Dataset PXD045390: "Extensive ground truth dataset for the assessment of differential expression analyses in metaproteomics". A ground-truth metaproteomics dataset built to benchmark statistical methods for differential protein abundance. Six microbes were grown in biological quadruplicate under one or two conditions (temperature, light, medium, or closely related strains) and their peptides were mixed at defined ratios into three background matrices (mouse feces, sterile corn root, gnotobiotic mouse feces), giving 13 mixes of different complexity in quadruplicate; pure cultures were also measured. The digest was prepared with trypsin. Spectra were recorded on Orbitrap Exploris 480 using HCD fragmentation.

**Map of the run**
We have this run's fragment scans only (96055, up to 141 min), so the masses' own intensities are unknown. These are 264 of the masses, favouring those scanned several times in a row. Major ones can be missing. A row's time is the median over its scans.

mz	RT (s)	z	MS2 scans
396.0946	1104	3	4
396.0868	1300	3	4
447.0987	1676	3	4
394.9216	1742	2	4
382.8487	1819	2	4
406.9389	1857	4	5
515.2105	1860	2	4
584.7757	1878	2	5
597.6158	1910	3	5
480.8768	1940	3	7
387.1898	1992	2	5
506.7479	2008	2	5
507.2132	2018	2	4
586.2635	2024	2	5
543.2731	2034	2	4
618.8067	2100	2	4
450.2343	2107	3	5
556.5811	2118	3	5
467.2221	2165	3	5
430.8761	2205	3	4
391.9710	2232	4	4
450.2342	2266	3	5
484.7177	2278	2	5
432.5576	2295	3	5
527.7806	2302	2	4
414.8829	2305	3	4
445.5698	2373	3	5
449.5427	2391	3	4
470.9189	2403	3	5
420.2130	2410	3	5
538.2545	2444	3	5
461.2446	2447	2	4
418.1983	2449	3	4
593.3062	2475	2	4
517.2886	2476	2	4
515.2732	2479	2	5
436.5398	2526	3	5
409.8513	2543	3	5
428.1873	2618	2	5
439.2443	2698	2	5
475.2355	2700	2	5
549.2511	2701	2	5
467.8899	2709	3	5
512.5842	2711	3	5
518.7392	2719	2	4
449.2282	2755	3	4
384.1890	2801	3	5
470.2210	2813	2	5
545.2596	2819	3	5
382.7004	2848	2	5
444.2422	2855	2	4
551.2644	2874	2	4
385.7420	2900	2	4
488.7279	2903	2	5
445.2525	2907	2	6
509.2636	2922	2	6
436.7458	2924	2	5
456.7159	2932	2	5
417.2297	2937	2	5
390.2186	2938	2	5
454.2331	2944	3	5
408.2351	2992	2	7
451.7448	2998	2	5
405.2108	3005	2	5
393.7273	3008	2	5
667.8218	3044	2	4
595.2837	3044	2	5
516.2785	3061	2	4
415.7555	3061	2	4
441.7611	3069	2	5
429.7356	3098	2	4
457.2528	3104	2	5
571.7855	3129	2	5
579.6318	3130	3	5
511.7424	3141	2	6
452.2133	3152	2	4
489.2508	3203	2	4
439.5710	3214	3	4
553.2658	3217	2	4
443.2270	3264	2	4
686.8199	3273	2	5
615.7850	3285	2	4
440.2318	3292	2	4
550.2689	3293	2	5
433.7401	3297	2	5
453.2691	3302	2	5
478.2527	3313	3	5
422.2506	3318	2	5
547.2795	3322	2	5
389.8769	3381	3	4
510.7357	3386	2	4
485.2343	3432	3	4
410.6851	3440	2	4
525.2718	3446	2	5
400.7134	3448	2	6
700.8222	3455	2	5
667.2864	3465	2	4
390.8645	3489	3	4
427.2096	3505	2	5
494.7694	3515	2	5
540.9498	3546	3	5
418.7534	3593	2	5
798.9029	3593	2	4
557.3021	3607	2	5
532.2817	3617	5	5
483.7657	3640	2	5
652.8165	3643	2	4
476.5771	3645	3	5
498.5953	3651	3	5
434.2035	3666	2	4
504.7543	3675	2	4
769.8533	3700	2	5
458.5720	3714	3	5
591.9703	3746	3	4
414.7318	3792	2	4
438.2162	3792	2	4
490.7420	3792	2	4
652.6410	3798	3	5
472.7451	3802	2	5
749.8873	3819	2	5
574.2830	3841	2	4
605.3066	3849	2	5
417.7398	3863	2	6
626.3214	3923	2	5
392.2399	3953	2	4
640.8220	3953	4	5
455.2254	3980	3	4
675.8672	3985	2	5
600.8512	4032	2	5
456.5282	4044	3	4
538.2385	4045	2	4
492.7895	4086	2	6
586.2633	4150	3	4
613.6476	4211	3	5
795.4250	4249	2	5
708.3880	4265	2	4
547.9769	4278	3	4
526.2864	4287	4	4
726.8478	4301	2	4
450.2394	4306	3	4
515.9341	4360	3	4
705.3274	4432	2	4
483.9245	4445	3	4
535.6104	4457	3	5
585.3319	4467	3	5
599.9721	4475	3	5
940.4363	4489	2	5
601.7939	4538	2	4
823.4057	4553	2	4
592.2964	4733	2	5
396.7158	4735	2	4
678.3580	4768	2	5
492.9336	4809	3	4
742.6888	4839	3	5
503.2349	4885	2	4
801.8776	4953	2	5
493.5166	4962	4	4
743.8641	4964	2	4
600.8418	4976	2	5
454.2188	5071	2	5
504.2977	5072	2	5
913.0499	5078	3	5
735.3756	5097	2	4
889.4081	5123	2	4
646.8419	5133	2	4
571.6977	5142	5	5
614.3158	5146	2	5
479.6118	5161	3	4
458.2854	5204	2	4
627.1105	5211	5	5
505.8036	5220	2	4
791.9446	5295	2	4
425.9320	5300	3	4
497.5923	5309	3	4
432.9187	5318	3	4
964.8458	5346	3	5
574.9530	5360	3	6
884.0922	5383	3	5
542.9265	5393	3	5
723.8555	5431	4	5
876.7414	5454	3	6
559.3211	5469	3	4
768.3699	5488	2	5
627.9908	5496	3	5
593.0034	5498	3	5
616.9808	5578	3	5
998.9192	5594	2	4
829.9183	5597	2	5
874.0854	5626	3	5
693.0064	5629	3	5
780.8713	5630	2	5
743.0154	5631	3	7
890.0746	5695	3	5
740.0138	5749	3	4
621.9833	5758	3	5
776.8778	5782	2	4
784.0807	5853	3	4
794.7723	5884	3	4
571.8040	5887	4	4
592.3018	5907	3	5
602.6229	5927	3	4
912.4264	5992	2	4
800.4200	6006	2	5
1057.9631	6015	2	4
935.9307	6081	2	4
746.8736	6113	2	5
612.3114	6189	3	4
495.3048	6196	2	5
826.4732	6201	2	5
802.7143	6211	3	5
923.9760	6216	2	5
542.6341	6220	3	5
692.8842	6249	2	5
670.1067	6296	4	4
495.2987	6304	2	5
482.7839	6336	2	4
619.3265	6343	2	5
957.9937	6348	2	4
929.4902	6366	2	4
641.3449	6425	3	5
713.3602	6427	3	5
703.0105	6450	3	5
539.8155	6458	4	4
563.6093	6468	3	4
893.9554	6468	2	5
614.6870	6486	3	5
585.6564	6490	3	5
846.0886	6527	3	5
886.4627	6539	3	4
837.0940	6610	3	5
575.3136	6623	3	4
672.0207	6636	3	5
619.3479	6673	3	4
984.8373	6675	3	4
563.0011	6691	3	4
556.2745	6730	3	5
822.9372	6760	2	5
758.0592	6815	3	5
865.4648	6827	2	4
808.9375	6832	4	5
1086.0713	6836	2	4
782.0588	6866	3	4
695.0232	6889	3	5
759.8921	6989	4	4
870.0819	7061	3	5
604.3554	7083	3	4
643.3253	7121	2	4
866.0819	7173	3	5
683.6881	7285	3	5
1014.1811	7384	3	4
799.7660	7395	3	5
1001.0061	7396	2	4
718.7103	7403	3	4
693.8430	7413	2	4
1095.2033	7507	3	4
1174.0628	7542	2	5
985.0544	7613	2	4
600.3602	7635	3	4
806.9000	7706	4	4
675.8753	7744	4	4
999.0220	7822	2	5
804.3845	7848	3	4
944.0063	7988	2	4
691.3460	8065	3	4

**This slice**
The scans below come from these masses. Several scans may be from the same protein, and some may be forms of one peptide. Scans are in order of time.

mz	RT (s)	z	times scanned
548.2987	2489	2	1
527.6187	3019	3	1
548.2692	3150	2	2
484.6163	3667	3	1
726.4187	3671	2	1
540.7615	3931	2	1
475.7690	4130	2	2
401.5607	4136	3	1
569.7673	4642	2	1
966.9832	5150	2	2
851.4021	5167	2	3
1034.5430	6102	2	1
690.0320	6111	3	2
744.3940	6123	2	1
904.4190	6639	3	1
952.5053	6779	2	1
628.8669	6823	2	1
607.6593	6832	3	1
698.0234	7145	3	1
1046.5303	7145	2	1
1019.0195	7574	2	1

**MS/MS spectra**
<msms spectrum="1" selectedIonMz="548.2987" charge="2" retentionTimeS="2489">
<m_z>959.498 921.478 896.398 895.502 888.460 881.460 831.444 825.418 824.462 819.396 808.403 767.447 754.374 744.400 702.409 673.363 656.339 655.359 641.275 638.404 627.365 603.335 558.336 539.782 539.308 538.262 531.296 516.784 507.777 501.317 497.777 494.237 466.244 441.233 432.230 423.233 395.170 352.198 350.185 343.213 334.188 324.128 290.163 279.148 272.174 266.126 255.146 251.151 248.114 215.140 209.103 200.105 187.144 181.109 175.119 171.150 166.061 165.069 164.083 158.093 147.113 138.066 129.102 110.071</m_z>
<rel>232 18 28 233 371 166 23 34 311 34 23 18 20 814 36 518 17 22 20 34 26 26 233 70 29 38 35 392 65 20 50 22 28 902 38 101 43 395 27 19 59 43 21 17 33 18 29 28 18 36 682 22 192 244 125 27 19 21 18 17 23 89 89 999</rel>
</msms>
Identified fragments:
175.119	y1 +R
673.363	y6
744.400	y7 +A
251.151	b2 +HL
352.198	b3 +T
423.233	b4 +A
921.478	b9
158.093	y1-NH3
656.339	y6-NH3
334.188	b3-H2O
539.782	precursor-NH3++
110.071	immonium H
Peptide: HLTAENLAAR (90%)
From: Cytochrome C biogenesis protein (A4A59_02055, A0A154IM68, Rhizobium leguminosarum)
Another precursor seems to contribute: HAGEVM[Oxidation]LAPR (2+), giving b2 209.103, b3 266.126, y2 272.174, b4 395.170, b5 494.237, b6 641.275, y7 831.444, y8 888.460, y9 959.498

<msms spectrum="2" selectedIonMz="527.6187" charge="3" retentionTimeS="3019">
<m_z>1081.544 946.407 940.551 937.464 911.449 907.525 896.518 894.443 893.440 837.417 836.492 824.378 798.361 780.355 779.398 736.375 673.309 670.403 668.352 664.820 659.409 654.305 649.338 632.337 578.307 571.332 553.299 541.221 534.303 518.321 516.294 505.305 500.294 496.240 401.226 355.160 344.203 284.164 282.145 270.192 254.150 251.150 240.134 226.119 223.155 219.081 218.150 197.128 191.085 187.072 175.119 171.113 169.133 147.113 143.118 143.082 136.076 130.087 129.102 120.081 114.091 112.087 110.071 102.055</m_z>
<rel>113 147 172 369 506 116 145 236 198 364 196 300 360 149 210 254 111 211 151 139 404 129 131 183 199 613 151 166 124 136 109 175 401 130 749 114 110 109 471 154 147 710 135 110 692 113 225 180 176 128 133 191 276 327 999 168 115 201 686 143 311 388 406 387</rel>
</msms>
Identified fragments: none
Peptide: none found

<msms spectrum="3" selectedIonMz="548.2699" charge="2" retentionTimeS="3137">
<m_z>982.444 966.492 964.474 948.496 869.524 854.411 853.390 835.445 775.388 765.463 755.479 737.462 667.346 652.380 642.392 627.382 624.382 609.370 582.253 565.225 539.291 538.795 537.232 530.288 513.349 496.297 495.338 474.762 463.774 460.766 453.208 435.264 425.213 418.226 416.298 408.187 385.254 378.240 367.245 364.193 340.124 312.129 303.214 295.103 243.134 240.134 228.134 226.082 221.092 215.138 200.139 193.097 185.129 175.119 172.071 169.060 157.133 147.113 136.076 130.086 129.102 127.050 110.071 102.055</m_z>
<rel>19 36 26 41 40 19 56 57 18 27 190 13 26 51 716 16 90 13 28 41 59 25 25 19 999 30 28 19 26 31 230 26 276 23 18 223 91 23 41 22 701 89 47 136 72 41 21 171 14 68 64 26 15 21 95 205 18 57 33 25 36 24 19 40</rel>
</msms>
Identified fragments:
175.119	y1 +R
667.346	y5
853.390	y7 +DA
982.444	y8 +E
243.134	b2 +IE
215.138	a2
102.055	immonium E
136.076	immonium Y
Peptide: IEDAYTEVR (65%)
From: Ribosomal RNA small subunit methyltransferase G (rsmG, Q1MA20, Rhizobium johnstonii), if the peptide is right

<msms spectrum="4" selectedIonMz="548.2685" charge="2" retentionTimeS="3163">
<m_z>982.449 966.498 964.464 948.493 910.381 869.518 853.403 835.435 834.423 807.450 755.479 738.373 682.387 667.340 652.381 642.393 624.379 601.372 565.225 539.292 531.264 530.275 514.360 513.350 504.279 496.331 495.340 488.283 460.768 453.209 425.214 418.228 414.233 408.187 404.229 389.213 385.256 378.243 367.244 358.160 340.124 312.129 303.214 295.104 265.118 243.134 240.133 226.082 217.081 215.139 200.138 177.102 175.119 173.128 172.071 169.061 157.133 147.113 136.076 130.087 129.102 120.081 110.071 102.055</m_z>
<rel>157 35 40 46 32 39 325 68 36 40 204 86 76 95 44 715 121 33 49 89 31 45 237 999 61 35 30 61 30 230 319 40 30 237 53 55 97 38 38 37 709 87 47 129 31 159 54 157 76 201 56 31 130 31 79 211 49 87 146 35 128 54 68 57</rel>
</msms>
Identified fragments:
175.119	y1 +R
504.279	y4 +TEV
667.340	y5 +Y
738.373	y6 +A
853.403	y7 +D
982.449	y8 +E
243.134	b2 +IE
358.160	b3 +D
215.139	a2
102.055	immonium E
136.076	immonium Y
Peptide: IEDAYTEVR (99%)
From: Ribosomal RNA small subunit methyltransferase G (rsmG, Q1MA20, Rhizobium johnstonii)

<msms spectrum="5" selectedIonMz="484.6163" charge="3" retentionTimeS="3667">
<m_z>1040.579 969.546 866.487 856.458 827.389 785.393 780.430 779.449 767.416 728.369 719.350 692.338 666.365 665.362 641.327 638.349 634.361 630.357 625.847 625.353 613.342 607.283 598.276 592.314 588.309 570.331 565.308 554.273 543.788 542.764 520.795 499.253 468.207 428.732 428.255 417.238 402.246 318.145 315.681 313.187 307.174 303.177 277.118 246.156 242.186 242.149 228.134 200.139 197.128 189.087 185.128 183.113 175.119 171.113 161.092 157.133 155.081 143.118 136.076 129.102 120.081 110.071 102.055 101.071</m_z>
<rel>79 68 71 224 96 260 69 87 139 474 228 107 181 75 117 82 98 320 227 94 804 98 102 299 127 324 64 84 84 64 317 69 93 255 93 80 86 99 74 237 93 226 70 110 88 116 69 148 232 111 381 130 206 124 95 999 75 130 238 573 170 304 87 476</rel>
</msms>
Identified fragments:
175.119	y1 +R
246.156	y2 +A
303.177	y3 +G
402.246	y4 +V
613.342	y6 +PN
307.174	y6++
728.369	y7 +D
856.458	y8 +K
428.732	y8++
969.546	y9 +L
1040.579	y10 +A
520.795	y10++
570.331	y11++ +V
634.361	y12++ +Q
185.128	b2 +AL
313.187	b3 +Q
625.353	y12-H2O++
625.847	y12-NH3++
630.357	b13-H2O++
157.133	a2
143.118	int VA-CO
171.113	int VA
200.139	int QV-CO
228.134	int QV
242.149	int LQ
242.186	int LK
101.071	immonium Q
Peptide: ALQVALKDPNVGAR (99%)
From: Conserved hypothetical exported protein (RL3891, Q1MCF0, Rhizobium johnstonii)

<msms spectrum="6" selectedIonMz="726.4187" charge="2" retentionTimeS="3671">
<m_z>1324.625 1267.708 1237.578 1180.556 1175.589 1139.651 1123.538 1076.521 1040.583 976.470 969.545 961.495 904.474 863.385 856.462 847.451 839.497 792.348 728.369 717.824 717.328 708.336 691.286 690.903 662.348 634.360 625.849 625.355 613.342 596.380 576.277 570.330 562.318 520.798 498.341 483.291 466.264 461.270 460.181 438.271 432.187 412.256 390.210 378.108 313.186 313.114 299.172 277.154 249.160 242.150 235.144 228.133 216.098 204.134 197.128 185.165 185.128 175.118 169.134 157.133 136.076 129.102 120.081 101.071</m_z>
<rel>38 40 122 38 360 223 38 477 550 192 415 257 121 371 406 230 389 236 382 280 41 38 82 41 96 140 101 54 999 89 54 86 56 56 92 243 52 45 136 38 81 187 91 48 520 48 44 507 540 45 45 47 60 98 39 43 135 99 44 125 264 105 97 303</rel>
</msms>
Same neutral mass as scan 5, in a different charge state and at about the same time. Recurring here: that scan's y6, y7, y8, y9, y10, y10++, y11++ and y12++.
Identified fragments:
175.118	y1 +R
613.342	y6
728.369	y7 +D
856.462	y8 +K
969.545	y9 +L
1040.583	y10 +A
520.798	y10++
1139.651	y11 +V
570.330	y11++
1267.708	y12 +Q
634.360	y12++
690.903	y13++ +L
185.128	b2 +AL
313.186	b3 +Q
412.256	b4 +V
483.291	b5 +A
596.380	b6 +L
839.497	b8 +KD
625.355	y12-H2O++
625.849	y12-NH3++
466.264	b5-NH3
157.133	a2
228.133	int QV
242.150	int LQ
299.172	int QVA
101.071	immonium Q
Peptide: ALQVALKDPNVGAR (99%)
From: Conserved hypothetical exported protein (RL3891, Q1MCF0, Rhizobium johnstonii)
Another precursor seems to contribute: LYVDGGPSTTGTVGK (2+), giving y2 204.134, b2 277.154, y5 461.270, y6 562.318, y9 847.451, y10 904.474, y11 961.495, y12 1076.521, y13 1175.589

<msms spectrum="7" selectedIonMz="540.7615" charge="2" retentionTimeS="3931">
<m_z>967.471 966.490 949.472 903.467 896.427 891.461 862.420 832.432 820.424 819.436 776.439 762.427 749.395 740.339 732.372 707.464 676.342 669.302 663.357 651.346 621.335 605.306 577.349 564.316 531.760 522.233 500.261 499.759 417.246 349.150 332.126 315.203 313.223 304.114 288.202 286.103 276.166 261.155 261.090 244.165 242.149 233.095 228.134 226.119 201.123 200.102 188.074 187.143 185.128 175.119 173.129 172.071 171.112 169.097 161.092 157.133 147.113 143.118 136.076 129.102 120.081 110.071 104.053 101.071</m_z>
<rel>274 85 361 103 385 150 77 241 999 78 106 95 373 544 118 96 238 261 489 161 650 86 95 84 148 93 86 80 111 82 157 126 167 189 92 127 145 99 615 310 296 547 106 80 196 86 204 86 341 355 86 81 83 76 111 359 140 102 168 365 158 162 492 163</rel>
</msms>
Identified fragments:
175.119	y1 +R
417.246	y3 +LE
564.316	y4 +F
621.335	y5 +G
749.395	y6 +Q
820.424	y7 +A
949.472	y8 +E
261.090	b2 +ME
332.126	b3 +A
732.372	y6-NH3
233.095	a2
531.760	precursor-H2O++
101.071	immonium Q
104.053	immonium M
120.081	immonium F
Peptide: MEAQGFLER (99%)
From: MarR family transcriptional regulator (RL4146, Q1MBP8, Rhizobium johnstonii)
Another precursor seems to contribute: IAGVAFEM[Oxidation]AR (2+), giving b2 185.128, b3 242.149, y4 522.233, y5 669.302, y6 740.339, y8 896.427, y9 967.471

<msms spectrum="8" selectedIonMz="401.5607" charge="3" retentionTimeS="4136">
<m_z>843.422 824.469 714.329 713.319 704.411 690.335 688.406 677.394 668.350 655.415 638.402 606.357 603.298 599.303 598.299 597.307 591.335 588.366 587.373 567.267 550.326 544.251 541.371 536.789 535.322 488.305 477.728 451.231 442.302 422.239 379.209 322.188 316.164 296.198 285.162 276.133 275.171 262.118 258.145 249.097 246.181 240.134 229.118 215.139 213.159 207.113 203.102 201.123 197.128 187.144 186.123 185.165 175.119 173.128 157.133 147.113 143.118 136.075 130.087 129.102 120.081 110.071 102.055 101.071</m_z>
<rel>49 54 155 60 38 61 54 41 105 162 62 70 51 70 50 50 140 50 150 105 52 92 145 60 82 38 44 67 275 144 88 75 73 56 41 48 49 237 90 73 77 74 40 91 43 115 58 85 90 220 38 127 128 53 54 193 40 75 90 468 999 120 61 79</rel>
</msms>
Identified fragments:
147.113	y1 +K
275.171	y2 +Q
422.239	y3 +F
535.322	y4 +L
606.357	y5 +A
677.394	y6 +A
824.469	y7 +F
379.209	b3 +LQH
597.307	b5 +FA
668.350	b6 +A
129.102	y1-H2O
130.087	y1-NH3
258.145	y2-NH3
101.071	immonium Q
110.071	immonium H
120.081	immonium F
Peptide: LQHFAALFQK (99%)
From: Ribosomal RNA small subunit methyltransferase G (rsmG, Q1MA20, Rhizobium johnstonii)

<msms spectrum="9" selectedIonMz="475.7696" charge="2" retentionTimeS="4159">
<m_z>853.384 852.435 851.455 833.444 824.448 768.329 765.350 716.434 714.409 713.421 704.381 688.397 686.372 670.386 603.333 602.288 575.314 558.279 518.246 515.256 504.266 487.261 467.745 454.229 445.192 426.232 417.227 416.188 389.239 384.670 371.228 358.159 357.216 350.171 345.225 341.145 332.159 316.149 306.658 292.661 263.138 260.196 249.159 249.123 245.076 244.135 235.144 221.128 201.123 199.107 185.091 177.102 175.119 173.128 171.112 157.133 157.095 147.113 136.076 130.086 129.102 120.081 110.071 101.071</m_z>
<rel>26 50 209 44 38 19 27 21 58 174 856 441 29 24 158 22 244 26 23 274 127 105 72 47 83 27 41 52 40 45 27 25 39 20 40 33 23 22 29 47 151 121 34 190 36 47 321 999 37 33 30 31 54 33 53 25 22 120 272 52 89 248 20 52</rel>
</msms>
Identified fragments:
175.119	y1 +R
345.225	y3 +LG
575.314	y5 +TE
688.397	y6 +L
851.455	y7 +Y
426.232	y7++
263.138	b2 +VY
670.386	y6-H2O
833.444	y7-H2O
417.227	y7-H2O++
235.144	a2
136.076	immonium Y
Peptide: VYLTELGR (98%)
From: MarR family transcriptional regulator (RL4146, Q1MBP8, Rhizobium johnstonii)
Another precursor seems to contribute: TFTVDELK (2+), giving y1 147.113, b2 249.123, y2 260.196, b3 350.171, y3 389.239, y4 504.266, y5 603.333, y6 704.381

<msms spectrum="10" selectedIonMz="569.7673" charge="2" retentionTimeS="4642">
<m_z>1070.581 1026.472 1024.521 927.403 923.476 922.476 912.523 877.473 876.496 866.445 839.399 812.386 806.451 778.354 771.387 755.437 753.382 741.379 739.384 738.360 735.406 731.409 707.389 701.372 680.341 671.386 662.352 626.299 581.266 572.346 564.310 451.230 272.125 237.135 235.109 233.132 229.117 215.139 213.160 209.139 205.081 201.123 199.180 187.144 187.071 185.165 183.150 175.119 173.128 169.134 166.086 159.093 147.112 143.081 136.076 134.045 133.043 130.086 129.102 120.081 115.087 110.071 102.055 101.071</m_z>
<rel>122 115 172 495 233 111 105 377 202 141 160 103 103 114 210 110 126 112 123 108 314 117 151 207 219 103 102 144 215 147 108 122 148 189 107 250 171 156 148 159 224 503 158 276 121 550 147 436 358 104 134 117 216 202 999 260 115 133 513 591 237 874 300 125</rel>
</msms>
Identified fragments:
134.045	y1 +D
205.081	y2 +A
201.123	b2 +TV
771.387	b8
187.071	y2-H2O
753.382	b8-H2O
173.128	a2
102.055	immonium E
136.076	immonium Y
Peptide: TVIEAAGEYAD (70%)
From: Conserved hypothetical exported protein (RL3891, Q1MCF0, Rhizobium johnstonii), if the peptide is right
Another precursor seems to contribute: HVESQVLGDTHGNVVHLFER (4+), giving y1 175.119, b2 237.135, y3 451.230, y4 564.310, b5 581.266, b6 680.341, y5 701.372, y9 1070.581

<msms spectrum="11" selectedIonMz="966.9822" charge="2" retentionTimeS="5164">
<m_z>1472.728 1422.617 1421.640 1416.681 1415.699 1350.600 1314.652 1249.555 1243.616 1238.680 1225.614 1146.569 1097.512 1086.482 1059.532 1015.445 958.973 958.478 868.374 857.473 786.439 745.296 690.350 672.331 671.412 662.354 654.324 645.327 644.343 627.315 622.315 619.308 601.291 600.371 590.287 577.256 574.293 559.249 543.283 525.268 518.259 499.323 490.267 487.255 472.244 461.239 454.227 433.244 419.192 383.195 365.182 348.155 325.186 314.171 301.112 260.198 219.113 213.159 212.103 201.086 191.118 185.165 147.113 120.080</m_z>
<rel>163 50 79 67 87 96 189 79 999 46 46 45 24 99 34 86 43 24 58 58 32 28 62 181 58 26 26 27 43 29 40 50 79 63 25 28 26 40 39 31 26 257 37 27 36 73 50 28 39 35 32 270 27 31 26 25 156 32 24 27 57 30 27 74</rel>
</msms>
Identified fragments:
147.113	y1 +K
260.198	y2 +L
499.323	y5 +PAA
600.371	y6 +T
671.412	y7 +A
786.439	y8 +D
857.473	y9 +A
1059.532	y11 +SD
1146.569	y12 +S
1243.616	y13 +P
622.315	y13++
1314.652	y14 +A
1415.699	y15 +T
1472.728	y16 +G
219.113	b2 +FA
348.155	b3 +E
461.239	b4 +L
518.259	b5 +G
619.308	b6 +T
690.350	b7 +A
1225.614	y13-H2O
672.331	b7-H2O
191.118	a2
433.244	a4
490.267	a5
662.354	a7
201.086	int AE
314.171	int AEL
120.080	immonium F
Peptide: FAELGTAPSSDADATPAALK (99%)
From: Conserved hypothetical exported protein (RL3891, Q1MCF0, Rhizobium johnstonii)

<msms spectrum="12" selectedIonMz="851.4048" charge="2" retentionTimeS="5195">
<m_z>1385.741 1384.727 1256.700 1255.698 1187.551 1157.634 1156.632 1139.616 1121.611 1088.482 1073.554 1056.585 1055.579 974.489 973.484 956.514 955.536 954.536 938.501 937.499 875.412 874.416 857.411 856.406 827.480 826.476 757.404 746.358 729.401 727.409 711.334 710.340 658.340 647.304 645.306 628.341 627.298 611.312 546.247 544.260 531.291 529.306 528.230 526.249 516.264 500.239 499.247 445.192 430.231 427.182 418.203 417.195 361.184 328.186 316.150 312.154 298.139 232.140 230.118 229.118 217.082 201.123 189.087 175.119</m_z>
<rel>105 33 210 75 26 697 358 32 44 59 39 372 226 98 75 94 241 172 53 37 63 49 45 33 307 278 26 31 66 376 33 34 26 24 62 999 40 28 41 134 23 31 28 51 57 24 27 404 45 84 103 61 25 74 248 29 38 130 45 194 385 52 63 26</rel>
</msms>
Identified fragments:
175.119	y1 +R
232.140	y2 +G
361.184	y3 +E
201.123	b2 +TV
647.304	b6
875.412	b8 +ID
Peptide: TVSFPDIDISHEEGR (35%); or GDGGRGERPSSGSGGRGR (20%)
The fragments do not clearly separate these candidates.
From: Transmembrane protein (ELI19_24380, A0ABD7PIZ8, Rhizobium leguminosarum), if the peptide is right
Another precursor seems to contribute: SEVEVTTQVVPLGEGR (2+), giving b2 217.082, b3 316.150, y4 418.203, b4 445.192, y5 531.291, b5 544.260, y6 628.341, b6 645.306, y7 727.409, b7 746.358, y8 826.476, b8 874.416, y9 954.536, b9 973.484, y10 1055.579, y11 1156.632, y12 1255.698

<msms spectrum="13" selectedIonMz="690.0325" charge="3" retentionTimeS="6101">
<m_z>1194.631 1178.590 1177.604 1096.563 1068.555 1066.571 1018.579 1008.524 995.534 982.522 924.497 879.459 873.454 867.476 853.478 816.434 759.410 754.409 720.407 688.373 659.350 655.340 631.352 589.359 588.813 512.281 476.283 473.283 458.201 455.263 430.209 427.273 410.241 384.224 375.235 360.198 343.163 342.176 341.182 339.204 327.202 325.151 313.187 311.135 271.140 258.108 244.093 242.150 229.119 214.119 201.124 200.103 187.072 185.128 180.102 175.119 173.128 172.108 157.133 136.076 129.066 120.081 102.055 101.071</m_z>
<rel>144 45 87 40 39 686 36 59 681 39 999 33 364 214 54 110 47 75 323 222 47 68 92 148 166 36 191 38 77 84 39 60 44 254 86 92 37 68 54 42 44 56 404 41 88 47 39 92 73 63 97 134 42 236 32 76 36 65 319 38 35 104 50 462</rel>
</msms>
Identified fragments:
175.119	y1 +R
360.198	y4 +GAG
473.283	y5 +L
631.352	y7 +GT
688.373	y8 +G
759.410	y9 +A
816.434	y10 +G
873.454	y11 +G
229.119	b2 +DL
655.340	b6
754.409	b7 +V
853.478	b8 +V
982.522	b9 +E
1096.563	b10 +N
1068.555	y13-H2O
201.124	a2
101.071	immonium Q
102.055	immonium E
Peptide: DLGQQIVVENVGGAGGTLGAGR (99%)
From: Conserved hypothetical exported protein (RL3891, Q1MCF0, Rhizobium johnstonii)
Another precursor seems to contribute: ALQAAGFMITSIR (2+), giving b2 185.128, b3 313.187, y3 375.235, b4 384.224, b5 455.263, y4 476.283, b6 512.281, b7 659.350, y6 720.407, y7 867.476, y8 924.497, y9 995.534, y10 1066.571, y11 1194.631

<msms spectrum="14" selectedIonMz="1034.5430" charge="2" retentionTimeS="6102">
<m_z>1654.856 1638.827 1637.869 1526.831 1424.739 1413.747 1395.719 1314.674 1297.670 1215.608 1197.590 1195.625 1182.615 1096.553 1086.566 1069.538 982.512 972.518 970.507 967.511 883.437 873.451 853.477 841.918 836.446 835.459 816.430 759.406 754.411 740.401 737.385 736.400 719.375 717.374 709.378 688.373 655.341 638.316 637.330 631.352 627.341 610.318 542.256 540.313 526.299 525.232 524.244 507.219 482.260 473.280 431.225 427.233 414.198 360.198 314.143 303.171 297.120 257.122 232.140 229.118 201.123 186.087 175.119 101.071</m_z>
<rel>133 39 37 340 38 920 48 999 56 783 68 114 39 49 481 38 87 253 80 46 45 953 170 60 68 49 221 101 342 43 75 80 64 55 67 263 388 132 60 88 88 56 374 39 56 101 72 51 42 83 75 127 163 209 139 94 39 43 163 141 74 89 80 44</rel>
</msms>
Same neutral mass as scan 13, at another charge and at about the same time. Recurring here: that scan's y1, y4, y5, y7, y8, y9, y10 and y11.
Identified fragments:
175.119	y1 +R
232.140	y2 +G
360.198	y4 +GA
473.280	y5 +L
631.352	y7 +GT
688.373	y8 +G
759.406	y9 +A
816.430	y10 +G
873.451	y11 +G
972.518	y12 +V
1086.566	y13 +N
1215.608	y14 +E
1314.674	y15 +V
1413.747	y16 +V
1526.831	y17 +I
229.118	b2 +DL
414.198	b4 +GQ
542.256	b5 +Q
655.341	b6 +I
754.411	b7 +V
853.477	b8 +V
982.512	b9 +E
1096.553	b10 +N
1195.625	b11 +V
1069.538	y13-NH3
1197.590	y14-H2O
1395.719	y16-H2O
1637.869	y18-NH3
524.244	b5-H2O
525.232	b5-NH3
637.330	b6-H2O
638.316	b6-NH3
736.400	b7-H2O
737.385	b7-NH3
835.459	b8-H2O
836.446	b8-NH3
201.123	a2
627.341	a6
186.087	int GQ
257.122	int QQ
314.143	int GQQ
101.071	immonium Q
Peptide: DLGQQIVVENVGGAGGTLGAGR (99%)
From: Conserved hypothetical exported protein (RL3891, Q1MCF0, Rhizobium johnstonii)

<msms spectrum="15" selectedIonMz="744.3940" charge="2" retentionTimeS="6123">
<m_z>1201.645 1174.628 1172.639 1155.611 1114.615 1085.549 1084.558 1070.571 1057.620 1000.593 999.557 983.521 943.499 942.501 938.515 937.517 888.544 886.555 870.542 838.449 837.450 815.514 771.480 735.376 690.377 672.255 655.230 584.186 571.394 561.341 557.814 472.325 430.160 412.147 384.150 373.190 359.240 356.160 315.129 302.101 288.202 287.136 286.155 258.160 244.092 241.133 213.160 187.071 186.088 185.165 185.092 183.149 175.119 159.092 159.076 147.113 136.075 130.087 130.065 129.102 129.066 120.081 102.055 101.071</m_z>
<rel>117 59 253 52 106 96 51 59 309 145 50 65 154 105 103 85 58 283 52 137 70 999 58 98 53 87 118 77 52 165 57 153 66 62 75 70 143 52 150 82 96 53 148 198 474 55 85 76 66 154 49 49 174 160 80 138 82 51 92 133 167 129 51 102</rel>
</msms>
Identified fragments: none
Peptide: unassigned

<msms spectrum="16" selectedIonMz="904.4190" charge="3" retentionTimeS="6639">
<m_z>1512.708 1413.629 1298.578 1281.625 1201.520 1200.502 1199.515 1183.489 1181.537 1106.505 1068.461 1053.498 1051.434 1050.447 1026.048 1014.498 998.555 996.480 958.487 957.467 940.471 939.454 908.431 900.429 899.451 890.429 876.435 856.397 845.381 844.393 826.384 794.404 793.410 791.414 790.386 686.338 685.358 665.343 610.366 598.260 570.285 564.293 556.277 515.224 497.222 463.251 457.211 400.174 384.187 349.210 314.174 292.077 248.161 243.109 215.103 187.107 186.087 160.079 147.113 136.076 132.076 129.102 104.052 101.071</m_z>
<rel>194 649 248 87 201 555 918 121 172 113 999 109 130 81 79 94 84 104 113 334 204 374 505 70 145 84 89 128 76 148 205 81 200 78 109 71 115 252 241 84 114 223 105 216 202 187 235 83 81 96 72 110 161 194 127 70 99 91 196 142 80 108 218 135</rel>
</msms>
Identified fragments:
147.113	y1 +K
248.161	y2 +T
349.210	y3 +T
463.251	y4 +N
564.293	y5 +T
665.343	y6 +T
793.410	y7 +Q
908.431	y8 +D
1068.461	y9 +C[Carbamidomethyl]
1199.515	y10 +M
1298.578	y11 +V
384.187	b5
515.224	b6 +M
844.393	b9 +TDL
957.467	b10 +L
1014.498	b11 +G
1512.708	b16
129.102	y1-H2O
890.429	y8-H2O
1050.447	y9-H2O
1051.434	y9-NH3
497.222	b6-H2O
598.260	b7-H2O
826.384	b9-H2O
939.454	b10-H2O
996.480	b11-H2O
1053.498	b12-H2O
1281.625	b14-NH3
186.087	int GQ
187.107	int VD-CO
215.103	int VD
243.109	int GGQ
292.077	int MC[Carbamidomethyl]
101.071	immonium Q
104.052	immonium M
Peptide: GTGPAMTDLLGGQVDVMC[Carbamidomethyl]DQTTNTTK (99%)
From: Conserved hypothetical exported protein (RL3891, Q1MCF0, Rhizobium johnstonii)

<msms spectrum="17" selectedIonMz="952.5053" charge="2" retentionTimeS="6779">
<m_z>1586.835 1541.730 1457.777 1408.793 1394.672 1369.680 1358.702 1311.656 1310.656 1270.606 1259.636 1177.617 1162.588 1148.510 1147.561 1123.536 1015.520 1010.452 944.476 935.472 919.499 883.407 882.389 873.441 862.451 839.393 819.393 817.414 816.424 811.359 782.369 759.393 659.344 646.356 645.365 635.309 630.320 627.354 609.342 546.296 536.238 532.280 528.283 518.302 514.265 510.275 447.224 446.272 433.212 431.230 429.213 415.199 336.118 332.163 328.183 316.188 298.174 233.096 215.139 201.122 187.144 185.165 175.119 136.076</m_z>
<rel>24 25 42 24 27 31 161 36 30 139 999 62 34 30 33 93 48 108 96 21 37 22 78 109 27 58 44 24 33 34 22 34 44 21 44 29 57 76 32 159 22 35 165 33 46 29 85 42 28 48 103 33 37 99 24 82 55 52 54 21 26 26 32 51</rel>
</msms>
Identified fragments:
175.119	y1 +R
446.272	y4 +TVA
759.393	y7 +PTD
816.424	y8 +G
873.441	y9 +G
944.476	y10 +A
1015.520	y11 +A
1162.588	y12 +F
1259.636	y13 +P
630.320	y13++
1358.702	y14 +V
1457.777	y15 +V
215.139	b2 +TI
316.188	b3 +T
447.224	b4 +M
546.296	b5 +V
645.365	b6 +V
298.174	b3-H2O
429.213	b4-H2O
528.283	b5-H2O
627.354	b6-H2O
187.144	a2
518.302	a5
233.096	int TM
332.163	int TMV
431.230	int TMVV
Peptide: TITMVVPFAAGGPTDTVAR (99%)
From: Conserved hypothetical exported protein (RL3891, Q1MCF0, Rhizobium johnstonii)
Another precursor seems to contribute: ISYGDVFLQAEQEYSR (2+), giving b2 201.122, b5 536.238, b7 782.369, y6 811.359, y7 882.389, y8 1010.452, y9 1123.536, y10 1270.606, y11 1369.680, y13 1541.730

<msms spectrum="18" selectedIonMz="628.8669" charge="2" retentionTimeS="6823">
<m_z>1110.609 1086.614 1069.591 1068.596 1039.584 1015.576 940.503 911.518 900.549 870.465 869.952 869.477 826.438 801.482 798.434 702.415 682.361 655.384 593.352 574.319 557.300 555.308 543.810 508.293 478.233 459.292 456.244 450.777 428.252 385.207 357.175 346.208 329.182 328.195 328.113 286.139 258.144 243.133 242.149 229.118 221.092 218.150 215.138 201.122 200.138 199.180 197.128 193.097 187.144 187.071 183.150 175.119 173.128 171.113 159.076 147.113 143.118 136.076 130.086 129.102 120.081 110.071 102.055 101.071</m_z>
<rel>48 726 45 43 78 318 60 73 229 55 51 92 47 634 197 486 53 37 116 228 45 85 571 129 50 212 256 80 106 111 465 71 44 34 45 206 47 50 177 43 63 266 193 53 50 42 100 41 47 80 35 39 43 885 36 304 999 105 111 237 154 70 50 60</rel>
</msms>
Identified fragments: none
Peptide: not identified

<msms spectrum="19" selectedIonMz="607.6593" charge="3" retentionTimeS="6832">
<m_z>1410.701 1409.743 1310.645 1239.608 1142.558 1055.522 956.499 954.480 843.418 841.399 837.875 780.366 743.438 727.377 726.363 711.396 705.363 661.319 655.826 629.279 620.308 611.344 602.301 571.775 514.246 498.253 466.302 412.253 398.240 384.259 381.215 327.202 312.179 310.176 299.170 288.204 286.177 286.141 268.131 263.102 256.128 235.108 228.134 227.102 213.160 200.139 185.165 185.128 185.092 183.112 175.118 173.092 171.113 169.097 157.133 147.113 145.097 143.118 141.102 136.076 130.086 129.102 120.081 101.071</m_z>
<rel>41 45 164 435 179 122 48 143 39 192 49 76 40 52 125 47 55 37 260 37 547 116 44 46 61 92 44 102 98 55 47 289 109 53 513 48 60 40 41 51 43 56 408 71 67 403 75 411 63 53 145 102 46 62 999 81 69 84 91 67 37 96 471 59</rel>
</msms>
Identified fragments:
175.118	y1 +R
312.179	y2 +H
498.253	y3 +W
611.344	y4 +L
726.363	y5 +D
841.399	y6 +D
954.480	y7 +L
1055.522	y8 +T
1142.558	y9 +S
571.775	y9++
1239.608	y10 +P
620.308	y10++
1310.645	y11 +A
655.826	y11++
705.363	y12++ +V
185.128	b2 +AI
299.170	b3 +N
412.253	b4 +L
157.133	a2
384.259	a4
141.102	int AP-CO
143.118	int VA-CO
169.097	int AP
171.113	int VA
185.092	int PS
185.165	int LV-CO
200.139	int IN-CO
213.160	int LV
228.134	int IN
256.128	int APS
268.131	int PST-H2O
286.141	int PST
327.202	int NLV
398.240	int NLVA
514.246	int PSTLD
629.279	int PSTLDD
Peptide: AINLVAPSTLDDLWHR (99%)
From: Ribosomal RNA small subunit methyltransferase G (rsmG, Q1MA20, Rhizobium johnstonii)

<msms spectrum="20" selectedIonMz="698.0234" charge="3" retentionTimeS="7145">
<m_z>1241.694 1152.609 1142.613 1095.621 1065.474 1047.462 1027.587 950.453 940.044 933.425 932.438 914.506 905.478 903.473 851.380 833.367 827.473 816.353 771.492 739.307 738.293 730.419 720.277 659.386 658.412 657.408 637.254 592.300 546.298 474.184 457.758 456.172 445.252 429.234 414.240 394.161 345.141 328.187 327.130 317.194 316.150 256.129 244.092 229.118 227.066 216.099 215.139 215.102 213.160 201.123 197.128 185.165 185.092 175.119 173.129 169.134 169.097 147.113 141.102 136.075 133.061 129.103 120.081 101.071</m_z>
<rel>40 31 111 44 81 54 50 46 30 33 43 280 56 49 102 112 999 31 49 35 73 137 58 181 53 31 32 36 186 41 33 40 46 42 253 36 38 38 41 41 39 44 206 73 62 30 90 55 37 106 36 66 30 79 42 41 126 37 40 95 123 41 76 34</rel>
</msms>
Identified fragments:
175.119	y1 +R
317.194	y3 +AA
445.252	y4 +Q
546.298	y5 +T
659.386	y6 +L
730.419	y7 +A
827.473	y8 +P
414.240	y8++
914.506	y9 +S
457.758	y9++
1027.587	y10 +L
1142.613	y11 +D
1241.694	y12 +V
244.092	b2 +DQ
345.141	b3 +T
474.184	b4 +E
637.254	b5 +Y
738.293	b6 +T
851.380	b7 +L
950.453	b8 +V
1065.474	b9 +D
227.066	b2-NH3
327.130	b3-H2O
456.172	b4-H2O
720.277	b6-H2O
833.367	b7-H2O
932.438	b8-H2O
933.425	b8-NH3
1047.462	b9-H2O
216.099	a2
141.102	int PA-CO
169.097	int PA
173.129	int LS-CO
185.092	int SP
185.165	int LV-CO
197.128	int TL-H2O
201.123	int LS
213.160	int LV
215.102	int VD
215.139	int TL
229.118	int DL
256.129	int SPA
316.150	int DLS
328.187	int LVD
394.161	int TEY
429.234	int TLVD
101.071	immonium Q
136.075	immonium Y
Peptide: DQTEYTLVDLSPALTQAAR (99%)
From: MarR family transcriptional regulator (RL4146, Q1MBP8, Rhizobium johnstonii)

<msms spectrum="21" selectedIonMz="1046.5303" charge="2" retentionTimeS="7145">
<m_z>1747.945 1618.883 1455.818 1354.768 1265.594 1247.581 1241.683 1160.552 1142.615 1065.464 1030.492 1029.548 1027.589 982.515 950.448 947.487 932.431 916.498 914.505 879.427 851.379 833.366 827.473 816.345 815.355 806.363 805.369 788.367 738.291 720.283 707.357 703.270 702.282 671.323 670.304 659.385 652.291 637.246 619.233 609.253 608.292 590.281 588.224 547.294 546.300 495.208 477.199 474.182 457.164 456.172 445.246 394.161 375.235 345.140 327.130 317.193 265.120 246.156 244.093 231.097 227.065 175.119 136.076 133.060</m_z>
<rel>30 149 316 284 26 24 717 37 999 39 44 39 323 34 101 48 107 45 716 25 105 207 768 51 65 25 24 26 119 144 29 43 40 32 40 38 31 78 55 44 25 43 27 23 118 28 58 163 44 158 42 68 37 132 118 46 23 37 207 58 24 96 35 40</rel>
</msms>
The same neutral mass as scan 20, at another charge and at about the same time. Shared peaks include that scan's y3, y5, y6, y8, y9, y10, y11 and y12.
Identified fragments:
175.119	y1 +R
246.156	y2 +A
317.193	y3 +A
546.300	y5 +TQ
659.385	y6 +L
827.473	y8 +PA
914.505	y9 +S
1027.589	y10 +L
1142.615	y11 +D
1241.683	y12 +V
1354.768	y13 +L
1455.818	y14 +T
1618.883	y15 +Y
244.093	b2 +DQ
345.140	b3 +T
474.182	b4 +E
637.246	b5 +Y
738.291	b6 +T
851.379	b7 +L
950.448	b8 +V
1065.464	b9 +D
1265.594	b11 +LS
227.065	b2-NH3
327.130	b3-H2O
456.172	b4-H2O
619.233	b5-H2O
720.283	b6-H2O
833.366	b7-H2O
932.431	b8-H2O
1160.552	b10-H2O
1247.581	b11-H2O
609.253	a5
231.097	int TE
265.120	int YT
394.161	int TEY
495.208	int TEYT
136.076	immonium Y
Peptide: DQTEYTLVDLSPALTQAAR (99%)
From: MarR family transcriptional regulator (RL4146, Q1MBP8, Rhizobium johnstonii)

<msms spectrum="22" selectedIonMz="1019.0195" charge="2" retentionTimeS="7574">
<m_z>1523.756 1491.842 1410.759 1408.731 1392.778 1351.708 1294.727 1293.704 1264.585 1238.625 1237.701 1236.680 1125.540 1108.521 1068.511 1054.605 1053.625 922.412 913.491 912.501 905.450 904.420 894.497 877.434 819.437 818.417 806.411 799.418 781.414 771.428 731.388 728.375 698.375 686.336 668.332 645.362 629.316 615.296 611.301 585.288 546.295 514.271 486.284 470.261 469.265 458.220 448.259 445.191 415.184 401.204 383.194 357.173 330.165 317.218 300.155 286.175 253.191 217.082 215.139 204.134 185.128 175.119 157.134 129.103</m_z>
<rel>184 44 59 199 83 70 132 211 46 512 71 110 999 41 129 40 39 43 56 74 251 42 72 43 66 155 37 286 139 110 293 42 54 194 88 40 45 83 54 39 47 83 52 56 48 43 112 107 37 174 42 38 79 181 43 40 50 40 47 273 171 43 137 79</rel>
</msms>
Identified fragments:
204.134	y2 +GK
317.218	y3 +L
448.259	y4 +M
731.388	y6 +PW
818.417	y7 +S
905.450	y8 +S
1068.511	y9 +Y
1125.540	y10 +G
1238.625	y11 +I
1351.708	y12 +L
1408.731	y13 +G
1523.756	y14 +D
185.128	b2 +AL
286.175	b3 +T
401.204	b4 +D
629.316	b6 +LD
686.336	b7 +G
799.418	b8 +L
912.501	b9 +I
129.103	y1-H2O
1108.521	y10-NH3
383.194	b4-H2O
611.301	b6-H2O
668.332	b7-H2O
781.414	b8-H2O
894.497	b9-H2O
157.134	a2
771.428	a8
215.139	int LT
217.082	int TD
330.165	int LTD
445.191	int TDLD
585.288	int PWMLG
Peptide: ALTDLDGLIGYSSPWMLGK (99%)
From: Ribosomal RNA small subunit methyltransferase G (rsmG, Q1MA20, Rhizobium johnstonii)

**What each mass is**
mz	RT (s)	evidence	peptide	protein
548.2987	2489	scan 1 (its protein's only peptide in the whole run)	HLTAENLAAR	Cytochrome C biogenesis protein (A0A154IM68) (rests on one peptide)
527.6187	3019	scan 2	not assigned	-
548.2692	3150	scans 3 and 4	IEDAYTEVR	rsmG
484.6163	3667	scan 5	ALQVALKDPNVGAR	Conserved hypothetical exported protein (Q1MCF0)
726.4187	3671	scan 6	ALQVALKDPNVGAR	Conserved hypothetical exported protein (Q1MCF0)
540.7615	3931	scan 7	MEAQGFLER	MarR family transcriptional regulator (Q1MBP8)
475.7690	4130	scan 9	VYLTELGR	MarR family transcriptional regulator (Q1MBP8)
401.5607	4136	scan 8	LQHFAALFQK	rsmG
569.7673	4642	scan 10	TVIEAAGEYAD (uncertain)	Conserved hypothetical exported protein (Q1MCF0), if the peptide is right
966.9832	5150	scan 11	FAELGTAPSSDADATPAALK	Conserved hypothetical exported protein (Q1MCF0)
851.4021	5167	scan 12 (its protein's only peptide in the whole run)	TVSFPDIDISHEEGR (only a guess)	Transmembrane protein (A0ABD7PIZ8), if the peptide is right (rests on one peptide)
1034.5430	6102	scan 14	DLGQQIVVENVGGAGGTLGAGR	Conserved hypothetical exported protein (Q1MCF0)
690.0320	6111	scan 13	DLGQQIVVENVGGAGGTLGAGR	Conserved hypothetical exported protein (Q1MCF0)
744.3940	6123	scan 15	not assigned	-
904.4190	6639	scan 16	GTGPAMTDLLGGQVDVMC[Carbamidomethyl]DQTTNTTK	Conserved hypothetical exported protein (Q1MCF0)
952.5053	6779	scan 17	TITMVVPFAAGGPTDTVAR	Conserved hypothetical exported protein (Q1MCF0)
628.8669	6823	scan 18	not assigned	-
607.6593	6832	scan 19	AINLVAPSTLDDLWHR	rsmG
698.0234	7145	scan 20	DQTEYTLVDLSPALTQAAR	MarR family transcriptional regulator (Q1MBP8)
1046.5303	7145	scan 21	DQTEYTLVDLSPALTQAAR	MarR family transcriptional regulator (Q1MBP8)
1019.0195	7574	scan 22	ALTDLDGLIGYSSPWMLGK	rsmG

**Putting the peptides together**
- Scans 4, 8, 19 and 22: 4 peptides of Ribosomal RNA small subunit methyltransferase G (rsmG, Q1MA20, Rhizobium johnstonii). These scans cover residues 16-25, 29-44, 119-127 and 136-154 of its 205 residues. Scan 3 may belong here too.
- Scans 5, 6, 11, 13, 14, 16 and 17: 5 peptides of Conserved hypothetical exported protein (RL3891, Q1MCF0, Rhizobium johnstonii). These scans cover residues 32-50, 59-80, 187-212 and 272-305 of its 327 residues. Scan 10 may belong here too.
- Scans 7, 9, 20 and 21: 3 peptides of MarR family transcriptional regulator (RL4146, Q1MBP8, Rhizobium johnstonii). These scans cover residues 17-35, 90-98 and 110-117 of its 170 residues.